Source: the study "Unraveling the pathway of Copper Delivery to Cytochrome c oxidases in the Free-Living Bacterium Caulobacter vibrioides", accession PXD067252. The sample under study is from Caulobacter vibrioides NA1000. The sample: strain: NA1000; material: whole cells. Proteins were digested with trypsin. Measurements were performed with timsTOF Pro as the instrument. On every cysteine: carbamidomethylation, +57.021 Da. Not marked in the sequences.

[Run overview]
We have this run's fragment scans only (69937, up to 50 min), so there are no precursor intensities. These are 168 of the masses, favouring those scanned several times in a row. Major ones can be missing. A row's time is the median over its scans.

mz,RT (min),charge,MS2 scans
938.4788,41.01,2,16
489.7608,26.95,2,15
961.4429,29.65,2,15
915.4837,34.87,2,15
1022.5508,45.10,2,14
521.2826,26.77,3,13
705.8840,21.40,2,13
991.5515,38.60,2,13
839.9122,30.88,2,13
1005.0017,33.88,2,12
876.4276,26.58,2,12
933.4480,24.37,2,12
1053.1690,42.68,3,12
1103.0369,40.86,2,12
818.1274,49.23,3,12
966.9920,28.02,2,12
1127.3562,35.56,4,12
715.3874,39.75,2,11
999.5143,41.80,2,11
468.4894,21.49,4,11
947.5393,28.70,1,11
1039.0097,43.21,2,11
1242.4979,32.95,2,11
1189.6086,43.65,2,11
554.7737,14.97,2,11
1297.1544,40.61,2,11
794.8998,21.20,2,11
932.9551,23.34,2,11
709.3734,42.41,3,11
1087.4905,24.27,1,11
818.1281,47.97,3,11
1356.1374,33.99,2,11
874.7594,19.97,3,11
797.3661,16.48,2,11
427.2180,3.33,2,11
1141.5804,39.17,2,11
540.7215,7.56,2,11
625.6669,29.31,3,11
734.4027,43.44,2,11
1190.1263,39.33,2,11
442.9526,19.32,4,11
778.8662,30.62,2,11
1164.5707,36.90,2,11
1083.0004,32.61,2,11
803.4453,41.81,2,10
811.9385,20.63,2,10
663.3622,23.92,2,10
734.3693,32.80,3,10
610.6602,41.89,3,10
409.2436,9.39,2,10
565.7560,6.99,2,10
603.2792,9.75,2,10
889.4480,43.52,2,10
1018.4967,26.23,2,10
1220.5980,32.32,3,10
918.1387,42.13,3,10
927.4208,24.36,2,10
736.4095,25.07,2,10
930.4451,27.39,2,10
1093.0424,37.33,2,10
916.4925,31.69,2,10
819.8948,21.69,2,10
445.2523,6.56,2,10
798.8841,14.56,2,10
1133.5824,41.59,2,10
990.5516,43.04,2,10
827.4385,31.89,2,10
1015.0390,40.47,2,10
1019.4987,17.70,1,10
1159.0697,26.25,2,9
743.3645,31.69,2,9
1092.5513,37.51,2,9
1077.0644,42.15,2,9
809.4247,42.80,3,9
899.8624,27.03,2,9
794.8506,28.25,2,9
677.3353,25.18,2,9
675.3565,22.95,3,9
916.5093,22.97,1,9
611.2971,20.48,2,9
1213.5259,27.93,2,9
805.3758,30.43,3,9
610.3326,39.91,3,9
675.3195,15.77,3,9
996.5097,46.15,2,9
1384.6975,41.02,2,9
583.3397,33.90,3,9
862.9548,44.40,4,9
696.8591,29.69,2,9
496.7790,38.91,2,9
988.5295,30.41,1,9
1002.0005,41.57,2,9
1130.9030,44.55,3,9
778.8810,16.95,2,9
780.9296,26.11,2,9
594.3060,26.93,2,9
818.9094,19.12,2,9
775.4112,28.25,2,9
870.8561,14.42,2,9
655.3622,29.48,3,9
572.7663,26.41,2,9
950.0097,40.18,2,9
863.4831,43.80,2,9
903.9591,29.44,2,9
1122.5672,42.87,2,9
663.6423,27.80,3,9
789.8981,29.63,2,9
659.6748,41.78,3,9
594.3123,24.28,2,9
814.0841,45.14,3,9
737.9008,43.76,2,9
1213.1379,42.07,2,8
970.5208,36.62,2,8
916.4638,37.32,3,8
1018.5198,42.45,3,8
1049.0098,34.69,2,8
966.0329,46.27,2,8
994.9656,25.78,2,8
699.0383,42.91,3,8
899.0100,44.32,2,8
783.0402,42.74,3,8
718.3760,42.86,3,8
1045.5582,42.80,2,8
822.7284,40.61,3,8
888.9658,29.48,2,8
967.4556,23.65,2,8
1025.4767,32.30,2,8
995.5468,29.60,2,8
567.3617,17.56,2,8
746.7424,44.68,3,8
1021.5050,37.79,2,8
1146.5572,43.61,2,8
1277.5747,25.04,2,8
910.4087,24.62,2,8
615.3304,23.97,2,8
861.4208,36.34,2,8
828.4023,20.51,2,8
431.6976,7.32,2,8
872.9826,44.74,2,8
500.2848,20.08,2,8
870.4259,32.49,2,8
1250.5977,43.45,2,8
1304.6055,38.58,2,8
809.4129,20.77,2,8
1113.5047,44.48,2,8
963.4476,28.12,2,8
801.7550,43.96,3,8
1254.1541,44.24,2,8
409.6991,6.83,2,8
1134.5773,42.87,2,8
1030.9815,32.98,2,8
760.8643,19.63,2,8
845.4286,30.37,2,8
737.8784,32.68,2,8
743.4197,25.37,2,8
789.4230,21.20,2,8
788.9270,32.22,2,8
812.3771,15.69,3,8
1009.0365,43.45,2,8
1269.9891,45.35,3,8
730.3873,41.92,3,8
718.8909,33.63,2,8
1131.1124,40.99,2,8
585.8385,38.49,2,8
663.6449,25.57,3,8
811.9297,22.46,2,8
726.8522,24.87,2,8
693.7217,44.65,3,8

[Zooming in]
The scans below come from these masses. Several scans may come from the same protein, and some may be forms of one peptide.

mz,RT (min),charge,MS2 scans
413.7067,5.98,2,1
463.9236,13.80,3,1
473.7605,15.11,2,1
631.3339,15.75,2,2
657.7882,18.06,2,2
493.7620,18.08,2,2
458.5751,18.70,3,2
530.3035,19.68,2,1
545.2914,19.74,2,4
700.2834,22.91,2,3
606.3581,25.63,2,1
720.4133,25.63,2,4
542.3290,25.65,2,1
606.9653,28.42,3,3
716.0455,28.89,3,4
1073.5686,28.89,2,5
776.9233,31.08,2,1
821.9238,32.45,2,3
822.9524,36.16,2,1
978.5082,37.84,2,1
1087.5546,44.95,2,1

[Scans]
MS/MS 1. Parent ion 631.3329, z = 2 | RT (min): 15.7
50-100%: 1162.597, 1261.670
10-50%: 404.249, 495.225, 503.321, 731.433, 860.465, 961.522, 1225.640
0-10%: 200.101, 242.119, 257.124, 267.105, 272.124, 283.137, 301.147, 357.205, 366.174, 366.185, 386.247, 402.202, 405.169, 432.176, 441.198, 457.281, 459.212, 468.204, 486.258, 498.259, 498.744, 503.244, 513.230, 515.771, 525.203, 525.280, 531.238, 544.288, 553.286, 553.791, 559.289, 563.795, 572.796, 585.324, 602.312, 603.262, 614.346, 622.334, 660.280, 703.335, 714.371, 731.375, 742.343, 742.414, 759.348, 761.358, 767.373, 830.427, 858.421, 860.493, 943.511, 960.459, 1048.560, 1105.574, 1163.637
Explained peaks: 404.249 (y3), 503.321 (y4), 731.433 (y6), 860.465 (y7), 961.522 (y8), 1048.560 (y9), 1105.574 (y10), 553.286 (y10^2+), 1162.597 (y11), 301.147 (b4), 402.202 (b5), 531.238 (b6), 759.348 (b8), 858.421 (b9), 386.247 (y3-H2O), 614.346 (y5-H2O), 943.511 (y8-H2O), 515.771 (y9-H2O^2+), 544.288 (y10-H2O^2+), 572.796 (y11-H2O^2+), 283.137 (b4-H2O), 513.230 (b6-H2O), 503.244 (a6), 830.427 (a9), 622.334 (precursor-H2O^2+), 1261.670 (precursor), 459.212 (internal TEVE), 486.258 (internal EVKE), 553.791 (y10^2+ M+1)
Proposed peptide: VGGSTEVEVKEK, 0.99
From: Chaperonin GroEL (groEL, B8H163)

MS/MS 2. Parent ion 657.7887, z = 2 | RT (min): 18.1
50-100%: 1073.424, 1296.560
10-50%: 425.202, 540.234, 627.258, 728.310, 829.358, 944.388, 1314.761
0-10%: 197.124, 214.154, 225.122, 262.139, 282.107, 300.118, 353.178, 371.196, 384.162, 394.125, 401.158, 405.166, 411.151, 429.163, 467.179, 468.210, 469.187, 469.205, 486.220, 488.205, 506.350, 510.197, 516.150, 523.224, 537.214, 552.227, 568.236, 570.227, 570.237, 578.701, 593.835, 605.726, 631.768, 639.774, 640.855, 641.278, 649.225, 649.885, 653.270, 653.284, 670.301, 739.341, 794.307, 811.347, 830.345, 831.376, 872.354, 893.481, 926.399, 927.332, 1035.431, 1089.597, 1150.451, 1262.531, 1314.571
Explained peaks: 262.139 (y2), 425.202 (y3), 540.234 (y4), 627.258 (y5), 728.310 (y6), 829.358 (y7), 944.388 (y8), 1073.424 (y9), 537.214 (y9^2+), 371.196 (b3), 486.220 (b4), 811.347 (y7-H2O), 225.122 (b2-NH3), 353.178 (b3-H2O), 468.210 (b4-H2O), 469.187 (b4-NH3), 570.237 (b5-NH3), 670.301 (b6-H2O), 872.354 (b8-H2O), 1035.431 (b9-H2O), 1150.451 (b10-H2O), 214.154 (a2), 1314.571 (precursor), 394.125 (internal DYD), 467.179 (internal TSDY)
Proposed peptide: QIEDTTSDYDK, 0.99
From: Chaperonin GroEL (groEL, B8H163)

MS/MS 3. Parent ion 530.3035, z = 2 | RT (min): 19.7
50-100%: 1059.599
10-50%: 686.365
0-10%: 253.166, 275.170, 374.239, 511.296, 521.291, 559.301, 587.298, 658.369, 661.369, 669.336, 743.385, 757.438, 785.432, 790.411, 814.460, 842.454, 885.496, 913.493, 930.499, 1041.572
Explained peaks: 275.170 (y3), 374.239 (y4), 661.369 (y7), 790.411 (y8), 587.298 (b5), 686.365 (b6), 785.432 (b7), 842.454 (b8), 913.493 (b9), 253.166 (b2-NH3), 669.336 (b6-NH3), 559.301 (a5), 658.369 (a6), 757.438 (a7), 814.460 (a8), 885.496 (a9), 521.291 (precursor-H2O^2+), 1059.599 (precursor)
Proposed peptide: LREGMVVGAK, 0.99
From: Large ribosomal subunit protein uL5 (rplE, B8H4E6)

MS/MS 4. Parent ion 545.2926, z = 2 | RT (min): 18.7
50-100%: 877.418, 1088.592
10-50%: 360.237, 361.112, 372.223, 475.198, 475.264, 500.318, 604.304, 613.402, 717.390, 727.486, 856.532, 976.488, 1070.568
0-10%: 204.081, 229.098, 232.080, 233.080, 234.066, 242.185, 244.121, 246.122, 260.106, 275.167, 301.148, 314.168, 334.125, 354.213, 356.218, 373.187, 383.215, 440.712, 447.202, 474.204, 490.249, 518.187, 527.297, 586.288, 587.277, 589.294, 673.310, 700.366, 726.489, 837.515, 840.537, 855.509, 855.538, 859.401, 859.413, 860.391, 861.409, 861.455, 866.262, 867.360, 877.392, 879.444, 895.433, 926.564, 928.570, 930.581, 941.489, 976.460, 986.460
Explained peaks: 360.237 (y3), 475.264 (y4), 604.304 (y5), 717.390 (y6), 877.418 (y7), 976.488 (y8), 373.187 (b3), 586.288 (y5-H2O), 587.277 (y5-NH3), 700.366 (y6-NH3), 859.413 (y7-H2O), 860.391 (y7-NH3), 301.148 (internal DGK)
Proposed peptide: IVCLEDGKR, 0.99
From: ROS/MUCR transcriptional regulator (CCNA_01418, A0A0H3C7B0)

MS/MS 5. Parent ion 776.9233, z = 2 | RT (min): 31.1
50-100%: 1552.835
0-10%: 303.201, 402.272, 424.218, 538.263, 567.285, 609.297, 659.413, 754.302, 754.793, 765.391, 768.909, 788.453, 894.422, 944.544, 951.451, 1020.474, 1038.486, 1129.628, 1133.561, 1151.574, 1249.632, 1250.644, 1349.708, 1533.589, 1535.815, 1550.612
Explained peaks: 303.201 (y3), 402.272 (y4), 659.413 (y7), 788.453 (y8), 944.544 (y10), 1129.628 (y12), 424.218 (b4), 538.263 (b5), 609.297 (b6), 765.391 (b8), 894.422 (b9), 951.451 (b10), 1038.486 (b11), 1151.574 (b12), 1250.644 (b13), 1349.708 (b14), 1020.474 (b11-H2O), 1133.561 (b12-H2O), 1552.835 (precursor)
Proposed peptide: QIAE[Dehydrated]NAGVEGSIVVGK, 0.85
From: Chaperonin GroEL (groEL, B8H163)

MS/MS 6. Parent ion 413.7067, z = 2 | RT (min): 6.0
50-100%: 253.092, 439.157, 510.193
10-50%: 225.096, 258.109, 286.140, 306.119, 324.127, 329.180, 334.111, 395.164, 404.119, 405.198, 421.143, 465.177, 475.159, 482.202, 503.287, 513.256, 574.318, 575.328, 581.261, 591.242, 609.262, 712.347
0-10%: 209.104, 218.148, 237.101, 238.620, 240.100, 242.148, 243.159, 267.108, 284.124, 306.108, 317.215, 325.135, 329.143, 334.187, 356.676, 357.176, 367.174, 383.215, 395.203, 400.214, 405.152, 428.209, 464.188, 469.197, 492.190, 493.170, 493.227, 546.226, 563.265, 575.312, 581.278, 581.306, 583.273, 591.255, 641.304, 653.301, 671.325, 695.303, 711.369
Explained peaks: 218.148 (y2), 317.215 (y3), 503.287 (y5), 574.318 (y6), 711.369 (y7), 253.092 (b2), 324.127 (b3), 439.157 (b4), 510.193 (b5), 609.262 (b6), 306.119 (b3-H2O), 421.143 (b4-H2O), 492.190 (b5-H2O), 591.255 (b6-H2O), 225.096 (a2), 482.202 (a5), 405.198 (precursor-NH3^2+), 209.104 (internal HA), 242.148 (internal AVA), 258.109 (internal ADA), 286.140 (internal DAV), 357.176 (internal ADAV), 395.164 (internal HADA)
Proposed peptide: DHADAVAK, 0.99
From: D-xylose 1-dehydrogenase (CCNA_01642, A0A0H3C8G0)

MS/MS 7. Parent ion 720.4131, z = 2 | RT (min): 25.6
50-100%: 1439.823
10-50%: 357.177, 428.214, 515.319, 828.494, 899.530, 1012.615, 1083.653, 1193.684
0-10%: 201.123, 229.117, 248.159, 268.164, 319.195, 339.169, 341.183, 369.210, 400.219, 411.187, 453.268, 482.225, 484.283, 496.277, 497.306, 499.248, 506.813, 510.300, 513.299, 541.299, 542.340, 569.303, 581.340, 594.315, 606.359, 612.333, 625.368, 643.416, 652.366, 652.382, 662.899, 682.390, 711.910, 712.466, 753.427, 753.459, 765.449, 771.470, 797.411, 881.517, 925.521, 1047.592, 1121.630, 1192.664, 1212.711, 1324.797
Explained peaks: 248.159 (y2), 319.195 (y3), 515.319 (y5), 643.416 (y6), 771.470 (y7), 828.494 (y8), 899.530 (y9), 1012.615 (y10), 506.813 (y10^2+), 1083.653 (y11), 542.340 (y11^2+), 606.359 (y12^2+), 1324.797 (y13), 662.899 (y13^2+), 229.117 (b2), 357.177 (b3), 428.214 (b4), 541.299 (b5), 612.333 (b6), 797.411 (b8), 925.521 (b9), 1121.630 (b11), 1192.664 (b12), 497.306 (y5-H2O), 753.459 (y7-H2O), 881.517 (y9-H2O), 1193.684 (y12-H2O), 339.169 (b3-H2O), 411.187 (b4-NH3), 594.315 (b6-H2O), 201.123 (a2), 400.219 (a4), 711.910 (precursor-NH3^2+), 1439.823 (precursor), 268.164 (internal PVA), 369.210 (internal PVAT)
Proposed peptide: DLQAIAGQKPVATK, 0.99
From: Large ribosomal subunit protein uL5 (rplE, B8H4E6)

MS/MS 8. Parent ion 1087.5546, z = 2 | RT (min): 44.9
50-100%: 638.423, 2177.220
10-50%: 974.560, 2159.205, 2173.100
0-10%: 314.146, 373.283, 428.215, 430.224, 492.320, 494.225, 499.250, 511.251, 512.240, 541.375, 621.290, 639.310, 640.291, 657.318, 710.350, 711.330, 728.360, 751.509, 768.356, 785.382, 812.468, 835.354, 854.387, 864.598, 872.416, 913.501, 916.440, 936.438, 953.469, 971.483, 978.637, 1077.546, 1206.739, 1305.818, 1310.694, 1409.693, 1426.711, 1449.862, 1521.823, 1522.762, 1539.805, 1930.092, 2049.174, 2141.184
Explained peaks: 430.224 (y4), 913.501 (y9), 314.146 (b3), 835.354 (b7)
Proposed peptide: NAQTEQYVDLVVDGVIDPAK, 0.60
From: Chaperonin GroEL (groEL, B8H163), if the peptide is right

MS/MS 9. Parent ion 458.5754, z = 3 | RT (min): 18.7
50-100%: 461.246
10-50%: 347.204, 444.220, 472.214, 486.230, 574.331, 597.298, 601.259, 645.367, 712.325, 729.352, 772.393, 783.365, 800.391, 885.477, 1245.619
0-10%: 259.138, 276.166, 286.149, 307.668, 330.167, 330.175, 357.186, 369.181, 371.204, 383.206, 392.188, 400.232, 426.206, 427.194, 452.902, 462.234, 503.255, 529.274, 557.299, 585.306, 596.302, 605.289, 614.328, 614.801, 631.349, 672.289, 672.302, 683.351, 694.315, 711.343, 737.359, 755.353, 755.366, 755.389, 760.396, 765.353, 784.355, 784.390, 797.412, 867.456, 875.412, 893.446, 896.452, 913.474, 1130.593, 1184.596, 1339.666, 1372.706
Explained peaks: 276.166 (y2), 347.204 (y3), 461.246 (y4), 574.331 (y5), 645.367 (y6), 760.396 (y7), 1130.593 (y10), 1245.619 (y11), 400.232 (b3), 614.328 (b5), 307.668 (b5^2+), 729.352 (b6), 800.391 (b7), 913.474 (b8), 259.138 (y2-NH3), 330.175 (y3-NH3), 444.220 (y4-NH3), 557.299 (y5-NH3), 614.801 (y11-NH3^2+), 383.206 (b3-NH3), 597.298 (b5-NH3), 711.343 (b6-H2O), 712.325 (b6-NH3), 783.365 (b7-NH3), 392.188 (b7-NH3^2+), 896.452 (b8-NH3), 772.393 (a7), 885.477 (a8), 452.902 (precursor-NH3^3+), 371.204 (internal DRV), 486.230 (internal DRVD)
Proposed peptide: KDRVDDALNATR, 0.99
From: Chaperonin GroEL (groEL, B8H163)

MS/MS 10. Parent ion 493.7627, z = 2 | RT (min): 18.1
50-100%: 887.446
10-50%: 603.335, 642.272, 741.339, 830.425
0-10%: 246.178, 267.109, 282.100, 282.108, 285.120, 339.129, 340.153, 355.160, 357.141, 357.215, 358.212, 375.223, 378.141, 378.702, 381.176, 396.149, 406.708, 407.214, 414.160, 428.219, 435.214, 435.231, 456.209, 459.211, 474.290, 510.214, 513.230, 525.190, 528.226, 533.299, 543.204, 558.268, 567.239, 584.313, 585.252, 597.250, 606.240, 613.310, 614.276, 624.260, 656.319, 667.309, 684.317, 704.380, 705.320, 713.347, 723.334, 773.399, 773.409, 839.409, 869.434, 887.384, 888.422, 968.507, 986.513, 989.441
Explained peaks: 246.178 (y2), 375.223 (y3), 474.290 (y4), 603.335 (y5), 704.380 (y6), 773.399 (y7), 830.425 (y8), 887.446 (y9), 513.230 (b6), 741.339 (b8), 357.215 (y3-H2O), 406.708 (y8-H2O^2+), 869.434 (y9-H2O), 723.334 (b8-H2O), 713.347 (a8), 986.513 (precursor), 285.120 (internal GGS[Dehydrated]T), 357.141 (internal GS[Dehydrated]TE), 459.211 (internal TEVE)
Proposed peptide: VGGS[Dehydrated]TEVEVK, 0.85; VGGST[Dehydrated]EVEVK, 0.05
From: Chaperonin GroEL (groEL, B8H163)

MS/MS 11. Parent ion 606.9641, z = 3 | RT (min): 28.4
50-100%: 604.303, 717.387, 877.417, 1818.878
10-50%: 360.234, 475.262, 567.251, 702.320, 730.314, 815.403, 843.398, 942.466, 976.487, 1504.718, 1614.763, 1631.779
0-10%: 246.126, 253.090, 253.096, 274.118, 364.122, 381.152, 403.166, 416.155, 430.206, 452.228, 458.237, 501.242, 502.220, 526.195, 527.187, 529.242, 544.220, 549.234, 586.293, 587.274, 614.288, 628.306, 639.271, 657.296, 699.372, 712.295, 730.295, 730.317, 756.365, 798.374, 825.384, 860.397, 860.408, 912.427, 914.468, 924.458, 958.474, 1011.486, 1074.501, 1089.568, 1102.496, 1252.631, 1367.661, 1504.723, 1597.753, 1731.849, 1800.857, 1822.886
Relative to scan 4, the neutral mass is about 729.30 Da heavier. Recurring here: that scan's y3, y4, y5, y6, y7 and y8. Shifted by that mass: that scan's b3 to 1102.496 (b9 here).
Explained peaks: 360.234 (y3), 475.262 (y4), 604.303 (y5), 717.387 (y6), 877.417 (y7), 976.487 (y8), 1089.568 (y9), 1252.631 (y10), 1367.661 (y11), 1504.723 (y12), 1731.849 (y14), 452.228 (b4), 567.251 (b5), 730.314 (b6), 843.398 (b7), 942.466 (b8), 1102.496 (b9), 458.237 (y4-NH3), 586.293 (y5-H2O), 587.274 (y5-NH3), 699.372 (y6-H2O), 860.397 (y7-NH3), 430.206 (y7-H2O^2+), 958.474 (y8-H2O), 1614.763 (y13-H2O), 825.384 (b7-H2O), 924.458 (b8-H2O), 702.320 (a6), 815.403 (a7), 914.468 (a8), 1074.501 (a9), 1818.878 (precursor), 381.152 (internal QHD), 403.166 (internal CLE), 416.155 (internal HDY), 529.242 (internal HDYI)
Proposed peptide: SVQHDYIVCLEDGKR, 0.99
From: ROS/MUCR transcriptional regulator (CCNA_01418, A0A0H3C7B0)

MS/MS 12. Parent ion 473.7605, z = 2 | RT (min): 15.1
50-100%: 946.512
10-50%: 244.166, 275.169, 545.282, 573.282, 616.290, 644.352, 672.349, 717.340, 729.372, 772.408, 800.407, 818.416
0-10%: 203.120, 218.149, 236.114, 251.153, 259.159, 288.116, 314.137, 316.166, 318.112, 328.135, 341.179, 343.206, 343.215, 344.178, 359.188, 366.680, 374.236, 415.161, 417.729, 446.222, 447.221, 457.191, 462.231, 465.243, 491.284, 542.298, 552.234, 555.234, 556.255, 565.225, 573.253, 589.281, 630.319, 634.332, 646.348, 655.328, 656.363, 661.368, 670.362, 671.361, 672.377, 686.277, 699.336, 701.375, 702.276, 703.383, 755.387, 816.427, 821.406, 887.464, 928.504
Against scan 3, the neutral mass is about 113.09 Da lighter. Recurring here: that scan's y3, y4 and y7. Shifted by that mass: scan 3's b6 to 573.282 (b5 here), b7 to 672.349 (b6 here), b8 to 729.372 (b7 here), b9 to 800.407 (b8 here).
Explained peaks: 218.149 (y2), 275.169 (y3), 374.236 (y4), 661.368 (y7), 573.282 (b5), 672.349 (b6), 729.372 (b7), 800.407 (b8), 644.352 (y7-NH3), 772.408 (y8-H2O), 457.191 (b4-NH3), 556.255 (b5-NH3), 655.328 (b6-NH3), 545.282 (a5), 701.375 (a7), 465.243 (precursor-NH3^2+), 946.512 (precursor), 318.112 (internal EGM)
Proposed peptide: REGMVVGAK, 0.98
From: Large ribosomal subunit protein uL5 (rplE, B8H4E6)

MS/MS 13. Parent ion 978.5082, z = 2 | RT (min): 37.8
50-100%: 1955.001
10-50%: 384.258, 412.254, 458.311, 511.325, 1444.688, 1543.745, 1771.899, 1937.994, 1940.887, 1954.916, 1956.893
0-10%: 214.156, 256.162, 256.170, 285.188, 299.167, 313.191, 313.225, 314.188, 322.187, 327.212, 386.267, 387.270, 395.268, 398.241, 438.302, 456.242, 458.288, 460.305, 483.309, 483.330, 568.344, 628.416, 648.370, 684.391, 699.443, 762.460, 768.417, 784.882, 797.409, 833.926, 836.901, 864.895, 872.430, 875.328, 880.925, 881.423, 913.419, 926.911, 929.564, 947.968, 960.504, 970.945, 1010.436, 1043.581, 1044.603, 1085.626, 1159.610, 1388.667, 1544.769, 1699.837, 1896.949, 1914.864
Explained peaks: 387.270 (y3), 458.311 (y4), 628.416 (y6), 699.443 (y7), 1043.581 (y10), 1388.667 (y13), 1544.769 (y15), 1771.899 (y18), 256.162 (b3), 313.191 (b4), 412.254 (b5), 511.325 (b6), 568.344 (b7), 913.419 (b10), 1010.436 (b11-H2O), 384.258 (a5), 483.330 (a6)
Proposed peptide: ALAGVVGDN[Deamidated]DDQTAGIAIVR, 0.45; ALAGVVGDNDDQTAGIAIVR as its M+1 isotope, 0.20; ALAGVVGDNDDQ[Deamidated]TAGIAIVR, 0.10
From: Chaperonin GroEL (groEL, B8H163), if the peptide is right

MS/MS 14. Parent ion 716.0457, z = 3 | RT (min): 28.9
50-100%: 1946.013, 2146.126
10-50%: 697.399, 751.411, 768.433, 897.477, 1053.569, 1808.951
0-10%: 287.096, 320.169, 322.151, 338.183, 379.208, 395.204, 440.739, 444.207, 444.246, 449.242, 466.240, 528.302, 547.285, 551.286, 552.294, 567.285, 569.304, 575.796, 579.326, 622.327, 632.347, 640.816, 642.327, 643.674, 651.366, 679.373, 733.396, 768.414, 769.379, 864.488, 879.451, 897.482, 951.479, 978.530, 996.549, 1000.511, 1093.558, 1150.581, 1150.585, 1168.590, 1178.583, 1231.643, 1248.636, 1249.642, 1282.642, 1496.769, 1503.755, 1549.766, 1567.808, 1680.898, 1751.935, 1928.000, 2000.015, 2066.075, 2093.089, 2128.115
Explained peaks: 444.246 (y4), 697.399 (y6), 768.433 (y7), 897.477 (y8), 449.242 (y8^2+), 996.549 (y9), 1053.569 (y10), 1168.590 (y11), 1282.642 (y12), 1496.769 (y14), 1567.808 (y15), 1680.898 (y16), 1751.935 (y17), 1808.951 (y18), 1946.013 (y19), 338.183 (b3), 395.204 (b4), 466.240 (b5), 579.326 (b6), 751.411 (b8), 864.488 (b9), 978.530 (b10), 1093.558 (b11), 547.285 (b11^2+), 1150.585 (b12), 575.796 (b12^2+), 1249.642 (b13), 2000.015 (b20), 1000.511 (b20^2+), 1928.000 (y19-H2O), 320.169 (b3-H2O), 632.347 (b7-H2O), 733.396 (b8-H2O), 567.285 (b12-NH3^2+), 1231.643 (b13-H2O), 2146.126 (precursor), 287.096 (internal NDG), 379.208 (internal HGAL), 444.207 (internal TLND)
Proposed peptide: TVHGALATLNDGVEAPRPAEK, 0.99
From: ROS/MUCR transcriptional regulator (CCNA_01418, A0A0H3C7B0)

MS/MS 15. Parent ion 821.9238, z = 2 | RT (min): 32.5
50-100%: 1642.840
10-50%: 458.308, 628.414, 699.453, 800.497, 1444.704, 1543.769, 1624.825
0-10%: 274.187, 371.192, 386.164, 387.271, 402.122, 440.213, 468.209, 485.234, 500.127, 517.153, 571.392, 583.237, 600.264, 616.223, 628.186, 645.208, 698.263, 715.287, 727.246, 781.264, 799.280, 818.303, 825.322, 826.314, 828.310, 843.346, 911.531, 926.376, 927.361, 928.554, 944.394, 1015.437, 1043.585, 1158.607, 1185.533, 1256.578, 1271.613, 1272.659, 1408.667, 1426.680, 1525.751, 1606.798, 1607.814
Explained peaks: 274.187 (y2), 387.271 (y3), 458.308 (y4), 571.392 (y5), 628.414 (y6), 699.453 (y7), 800.497 (y8), 928.554 (y9), 1043.585 (y10), 1158.607 (y11), 1272.659 (y12), 1444.704 (y14), 1543.769 (y15), 371.192 (b4), 485.234 (b5), 600.264 (b6), 715.287 (b7), 843.346 (b8), 944.394 (b9), 1015.437 (b10), 1185.533 (b12), 1256.578 (b13), 911.531 (y9-NH3), 1426.680 (y14-H2O), 1525.751 (y15-H2O), 468.209 (b5-NH3), 583.237 (b6-NH3), 698.263 (b7-NH3), 826.314 (b8-NH3), 926.376 (b9-H2O), 927.361 (b9-NH3), 1642.840 (precursor), 386.164 (internal VGDN), 402.122 (internal GDND)
Proposed peptide: VVGDNDDQTAGIAIVR, 0.99
From: Chaperonin GroEL (groEL, B8H163)

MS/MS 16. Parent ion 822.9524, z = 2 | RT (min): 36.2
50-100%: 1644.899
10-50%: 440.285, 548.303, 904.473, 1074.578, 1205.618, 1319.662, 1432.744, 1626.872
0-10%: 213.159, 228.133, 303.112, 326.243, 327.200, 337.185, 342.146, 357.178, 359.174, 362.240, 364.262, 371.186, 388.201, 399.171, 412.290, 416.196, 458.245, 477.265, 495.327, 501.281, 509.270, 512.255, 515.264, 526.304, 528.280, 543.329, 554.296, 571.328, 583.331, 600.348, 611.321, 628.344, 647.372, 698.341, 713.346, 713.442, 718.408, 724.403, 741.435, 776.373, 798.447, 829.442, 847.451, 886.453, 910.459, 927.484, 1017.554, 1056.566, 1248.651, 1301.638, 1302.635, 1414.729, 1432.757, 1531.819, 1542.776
Explained peaks: 362.240 (y3), 477.265 (y4), 548.303 (y5), 647.372 (y6), 718.408 (y7), 847.451 (y8), 904.473 (y9), 1017.554 (y10), 1074.578 (y11), 1205.618 (y12), 1319.662 (y13), 1432.744 (y14), 1531.819 (y15), 213.159 (b2), 326.243 (b3), 440.285 (b4), 571.328 (b5), 628.344 (b6), 741.435 (b7), 798.447 (b8), 927.484 (b9), 829.442 (y8-H2O), 886.453 (y9-H2O), 1056.566 (y11-H2O), 1301.638 (y13-H2O), 1302.635 (y13-NH3), 1414.729 (y14-H2O), 554.296 (b5-NH3), 611.321 (b6-NH3), 724.403 (b7-NH3), 910.459 (b9-NH3), 412.290 (a4), 543.329 (a5), 713.442 (a7), 1644.899 (precursor), 228.133 (internal LN), 303.112 (internal NMG), 327.200 (internal VLN), 357.178 (internal GIGE), 359.174 (internal LNM), 416.196 (internal LNMG), 458.245 (internal VLNM)
Proposed peptide: IVLNMGIGEAVADSKK, 0.99
From: Large ribosomal subunit protein uL5 (rplE, B8H4E6)

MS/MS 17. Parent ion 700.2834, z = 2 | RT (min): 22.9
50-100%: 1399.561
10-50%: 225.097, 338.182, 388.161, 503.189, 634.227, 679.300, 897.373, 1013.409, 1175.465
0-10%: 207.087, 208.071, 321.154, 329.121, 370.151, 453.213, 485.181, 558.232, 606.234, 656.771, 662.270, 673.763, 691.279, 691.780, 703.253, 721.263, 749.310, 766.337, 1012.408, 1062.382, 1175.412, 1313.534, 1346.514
Explained peaks: 338.182 (y2), 453.213 (y3), 679.300 (y5), 766.337 (y6), 897.373 (y7), 1012.408 (y8), 1175.465 (y9), 656.771 (y10^2+), 225.097 (b2), 388.161 (b3), 503.189 (b4), 634.227 (b5), 721.263 (b6), 1062.382 (b9), 321.154 (y2-NH3), 662.270 (y5-NH3), 749.310 (y6-NH3), 207.087 (b2-H2O), 370.151 (b3-H2O), 485.181 (b4-H2O), 703.253 (b6-H2O), 606.234 (a5), 691.279 (precursor-H2O^2+), 691.780 (precursor-NH3^2+), 1399.561 (precursor)
Proposed peptide: SHYDMSPEDYR, 0.99
From: ROS/MUCR transcriptional regulator (CCNA_01418, A0A0H3C7B0)

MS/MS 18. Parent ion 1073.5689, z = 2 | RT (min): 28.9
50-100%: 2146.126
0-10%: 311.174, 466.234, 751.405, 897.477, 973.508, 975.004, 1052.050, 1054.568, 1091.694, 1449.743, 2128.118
Same neutral mass as scan 14, at another charge and at about the same time. Recurring here: that scan's b5, b8 and y8.
Explained peaks: 897.477 (y8), 973.508 (y19^2+), 466.234 (b5), 751.405 (b8), 1449.743 (b15), 2146.126 (precursor)
Proposed peptide: TVHGALATLNDGVEAPRPAEK, 0.90
From: ROS/MUCR transcriptional regulator (CCNA_01418, A0A0H3C7B0)

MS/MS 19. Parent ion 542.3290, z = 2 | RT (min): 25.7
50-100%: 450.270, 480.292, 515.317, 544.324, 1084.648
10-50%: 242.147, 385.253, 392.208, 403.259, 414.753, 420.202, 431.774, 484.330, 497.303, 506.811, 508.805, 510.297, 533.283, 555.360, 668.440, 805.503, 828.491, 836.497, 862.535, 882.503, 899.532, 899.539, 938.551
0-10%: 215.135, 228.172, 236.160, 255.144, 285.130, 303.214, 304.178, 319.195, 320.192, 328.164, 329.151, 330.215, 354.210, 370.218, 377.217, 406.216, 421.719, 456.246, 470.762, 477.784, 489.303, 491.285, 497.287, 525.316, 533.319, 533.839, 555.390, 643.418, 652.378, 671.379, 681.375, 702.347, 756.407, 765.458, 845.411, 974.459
Compared with scan 7, the neutral mass is about 356.17 Da lighter. Shared peaks include that scan's y3, y5, y6, y8, y9 and y10^2+. Moved by the same mass: scan 7's b11 to 765.458 (b8 here), b12 to 836.497 (b9 here).
Explained peaks: 319.195 (y3), 515.317 (y5), 643.418 (y6), 828.491 (y8), 414.753 (y8^2+), 899.532 (y9), 450.270 (y9^2+), 506.811 (y10^2+), 765.458 (b8), 836.497 (b9), 497.303 (y5-H2O), 882.503 (y9-NH3), 228.172 (a3), 533.319 (precursor-H2O^2+), 242.147 (internal IAG)
Proposed peptide: AIAGQKPVATK, 0.99
From: Large ribosomal subunit protein uL5 (rplE, B8H4E6)

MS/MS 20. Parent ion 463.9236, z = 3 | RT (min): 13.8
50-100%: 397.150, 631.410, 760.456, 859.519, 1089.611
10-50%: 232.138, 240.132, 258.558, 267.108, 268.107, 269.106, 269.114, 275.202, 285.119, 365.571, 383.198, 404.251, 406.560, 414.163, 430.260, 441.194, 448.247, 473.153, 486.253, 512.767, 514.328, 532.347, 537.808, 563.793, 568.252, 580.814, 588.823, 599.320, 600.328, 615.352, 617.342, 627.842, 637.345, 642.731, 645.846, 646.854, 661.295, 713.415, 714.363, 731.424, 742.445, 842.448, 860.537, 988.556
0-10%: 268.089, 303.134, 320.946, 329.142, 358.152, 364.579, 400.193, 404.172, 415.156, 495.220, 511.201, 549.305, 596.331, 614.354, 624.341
Relative to scan 1, this peptide measures about 128.10 Da heavier. Shifted by that mass: that scan's y3 to 532.347 (y4 here), y4 to 631.410 (y5 here), y6 to 859.519 (y7 here), y7 to 988.556 (y8 here), y8 to 1089.611 (y9 here).
Explained peaks: 404.251 (y3), 532.347 (y4), 631.410 (y5), 760.456 (y6), 859.519 (y7), 430.260 (y7^2+), 988.556 (y8), 1089.611 (y9), 588.823 (y10^2+), 617.342 (y11^2+), 645.846 (y12^2+), 514.328 (y4-H2O), 742.445 (y6-H2O), 637.345 (y12-NH3^2+), 486.253 (internal EVKE)
Proposed peptide: VGGSTEVEVKEKK, 0.99
From: Chaperonin GroEL (groEL, B8H163)

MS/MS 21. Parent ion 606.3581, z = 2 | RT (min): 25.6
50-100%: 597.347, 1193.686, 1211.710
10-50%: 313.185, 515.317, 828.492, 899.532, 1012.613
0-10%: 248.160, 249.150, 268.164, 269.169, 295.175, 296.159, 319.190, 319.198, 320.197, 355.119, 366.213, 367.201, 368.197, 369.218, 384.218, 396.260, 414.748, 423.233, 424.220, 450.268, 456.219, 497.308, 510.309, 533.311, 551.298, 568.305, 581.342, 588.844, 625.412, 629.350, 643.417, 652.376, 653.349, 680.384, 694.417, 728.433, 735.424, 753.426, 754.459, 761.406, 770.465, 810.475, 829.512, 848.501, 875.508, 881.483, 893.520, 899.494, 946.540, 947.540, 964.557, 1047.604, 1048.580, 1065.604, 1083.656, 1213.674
Relative to scan 19, the neutral mass is about 128.06 Da heavier. The peaks in common include scan 19's y3, y5, y6, y8, y8^2+, y9 and y9^2+. Shifted by that mass: scan 19's b8 to 893.520 (b9 here), b9 to 964.557 (b10 here).
Explained peaks: 248.160 (y2), 319.198 (y3), 515.317 (y5), 643.417 (y6), 828.492 (y8), 414.748 (y8^2+), 899.532 (y9), 450.268 (y9^2+), 1012.613 (y10), 1083.656 (y11), 313.185 (b3), 384.218 (b4), 893.520 (b9), 964.557 (b10), 1065.604 (b11), 533.311 (b11^2+), 497.308 (y5-H2O), 625.412 (y6-H2O), 810.475 (y8-H2O), 295.175 (b3-H2O), 296.159 (b3-NH3), 366.213 (b4-H2O), 367.201 (b4-NH3), 423.233 (b5-H2O), 424.220 (b5-NH3), 551.298 (b6-H2O), 680.384 (b7-NH3), 875.508 (b9-H2O), 946.540 (b10-H2O), 947.540 (b10-NH3), 1047.604 (b11-H2O), 1048.580 (b11-NH3), 597.347 (precursor-H2O^2+), 1211.710 (precursor), 268.164 (internal PVA), 396.260 (internal KPVA)
Proposed peptide: QAIAGQKPVATK, 0.99
From: Large ribosomal subunit protein uL5 (rplE, B8H4E6)

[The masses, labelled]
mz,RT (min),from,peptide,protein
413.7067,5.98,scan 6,DHADAVAK,D-xylose 1-dehydrogenase (A0A0H3C8G0)
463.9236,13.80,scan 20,VGGSTEVEVKEKK,groEL
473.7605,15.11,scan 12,REGMVVGAK,rplE
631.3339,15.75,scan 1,VGGSTEVEVKEK,groEL
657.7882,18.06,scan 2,QIEDTTSDYDK,groEL
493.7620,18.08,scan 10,VGGS[Dehydrated]TEVEVK (site uncertain),groEL
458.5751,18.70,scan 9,KDRVDDALNATR,groEL
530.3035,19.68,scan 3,LREGMVVGAK,rplE
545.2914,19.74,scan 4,IVCLEDGKR,ROS/MUCR transcriptional regulator (A0A0H3C7B0)
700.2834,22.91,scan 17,SHYDMSPEDYR,ROS/MUCR transcriptional regulator (A0A0H3C7B0)
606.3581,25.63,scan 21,QAIAGQKPVATK,rplE
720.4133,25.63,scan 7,DLQAIAGQKPVATK,rplE
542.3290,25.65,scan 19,AIAGQKPVATK,rplE
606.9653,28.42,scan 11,SVQHDYIVCLEDGKR,ROS/MUCR transcriptional regulator (A0A0H3C7B0)
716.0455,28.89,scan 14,TVHGALATLNDGVEAPRPAEK,ROS/MUCR transcriptional regulator (A0A0H3C7B0)
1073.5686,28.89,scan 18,TVHGALATLNDGVEAPRPAEK,ROS/MUCR transcriptional regulator (A0A0H3C7B0)
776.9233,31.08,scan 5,QIAE[Dehydrated]NAGVEGSIVVGK,groEL
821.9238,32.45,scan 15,VVGDNDDQTAGIAIVR,groEL
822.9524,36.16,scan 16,IVLNMGIGEAVADSKK,rplE
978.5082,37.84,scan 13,ALAGVVGDN[Deamidated]DDQTAGIAIVR (only a guess),"groEL, if the peptide is right"
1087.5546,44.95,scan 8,NAQTEQYVDLVVDGVIDPAK (uncertain),"groEL, if the peptide is right"

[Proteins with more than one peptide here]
- Scans 1, 2, 5, 9, 10, 15 and 20: 7 peptides of Chaperonin GroEL (groEL, B8H163). These scans cover residues 352-362, 381-404, 429-444 and 453-468 of its 547 residues. Scans 8 and 13 may belong here too.
- Scans 3, 7, 12, 16, 19 and 21: 6 peptides of Large ribosomal subunit protein uL5 (rplE, B8H4E6). These scans cover residues 40-55, 62-75 and 85-94 of its 185 residues.
- Scans 4, 11, 14, 17 and 18: 4 peptides of ROS/MUCR transcriptional regulator (CCNA_01418, A0A0H3C7B0). These scans cover residues 47-67, 77-91 and 101-111 of its 148 residues.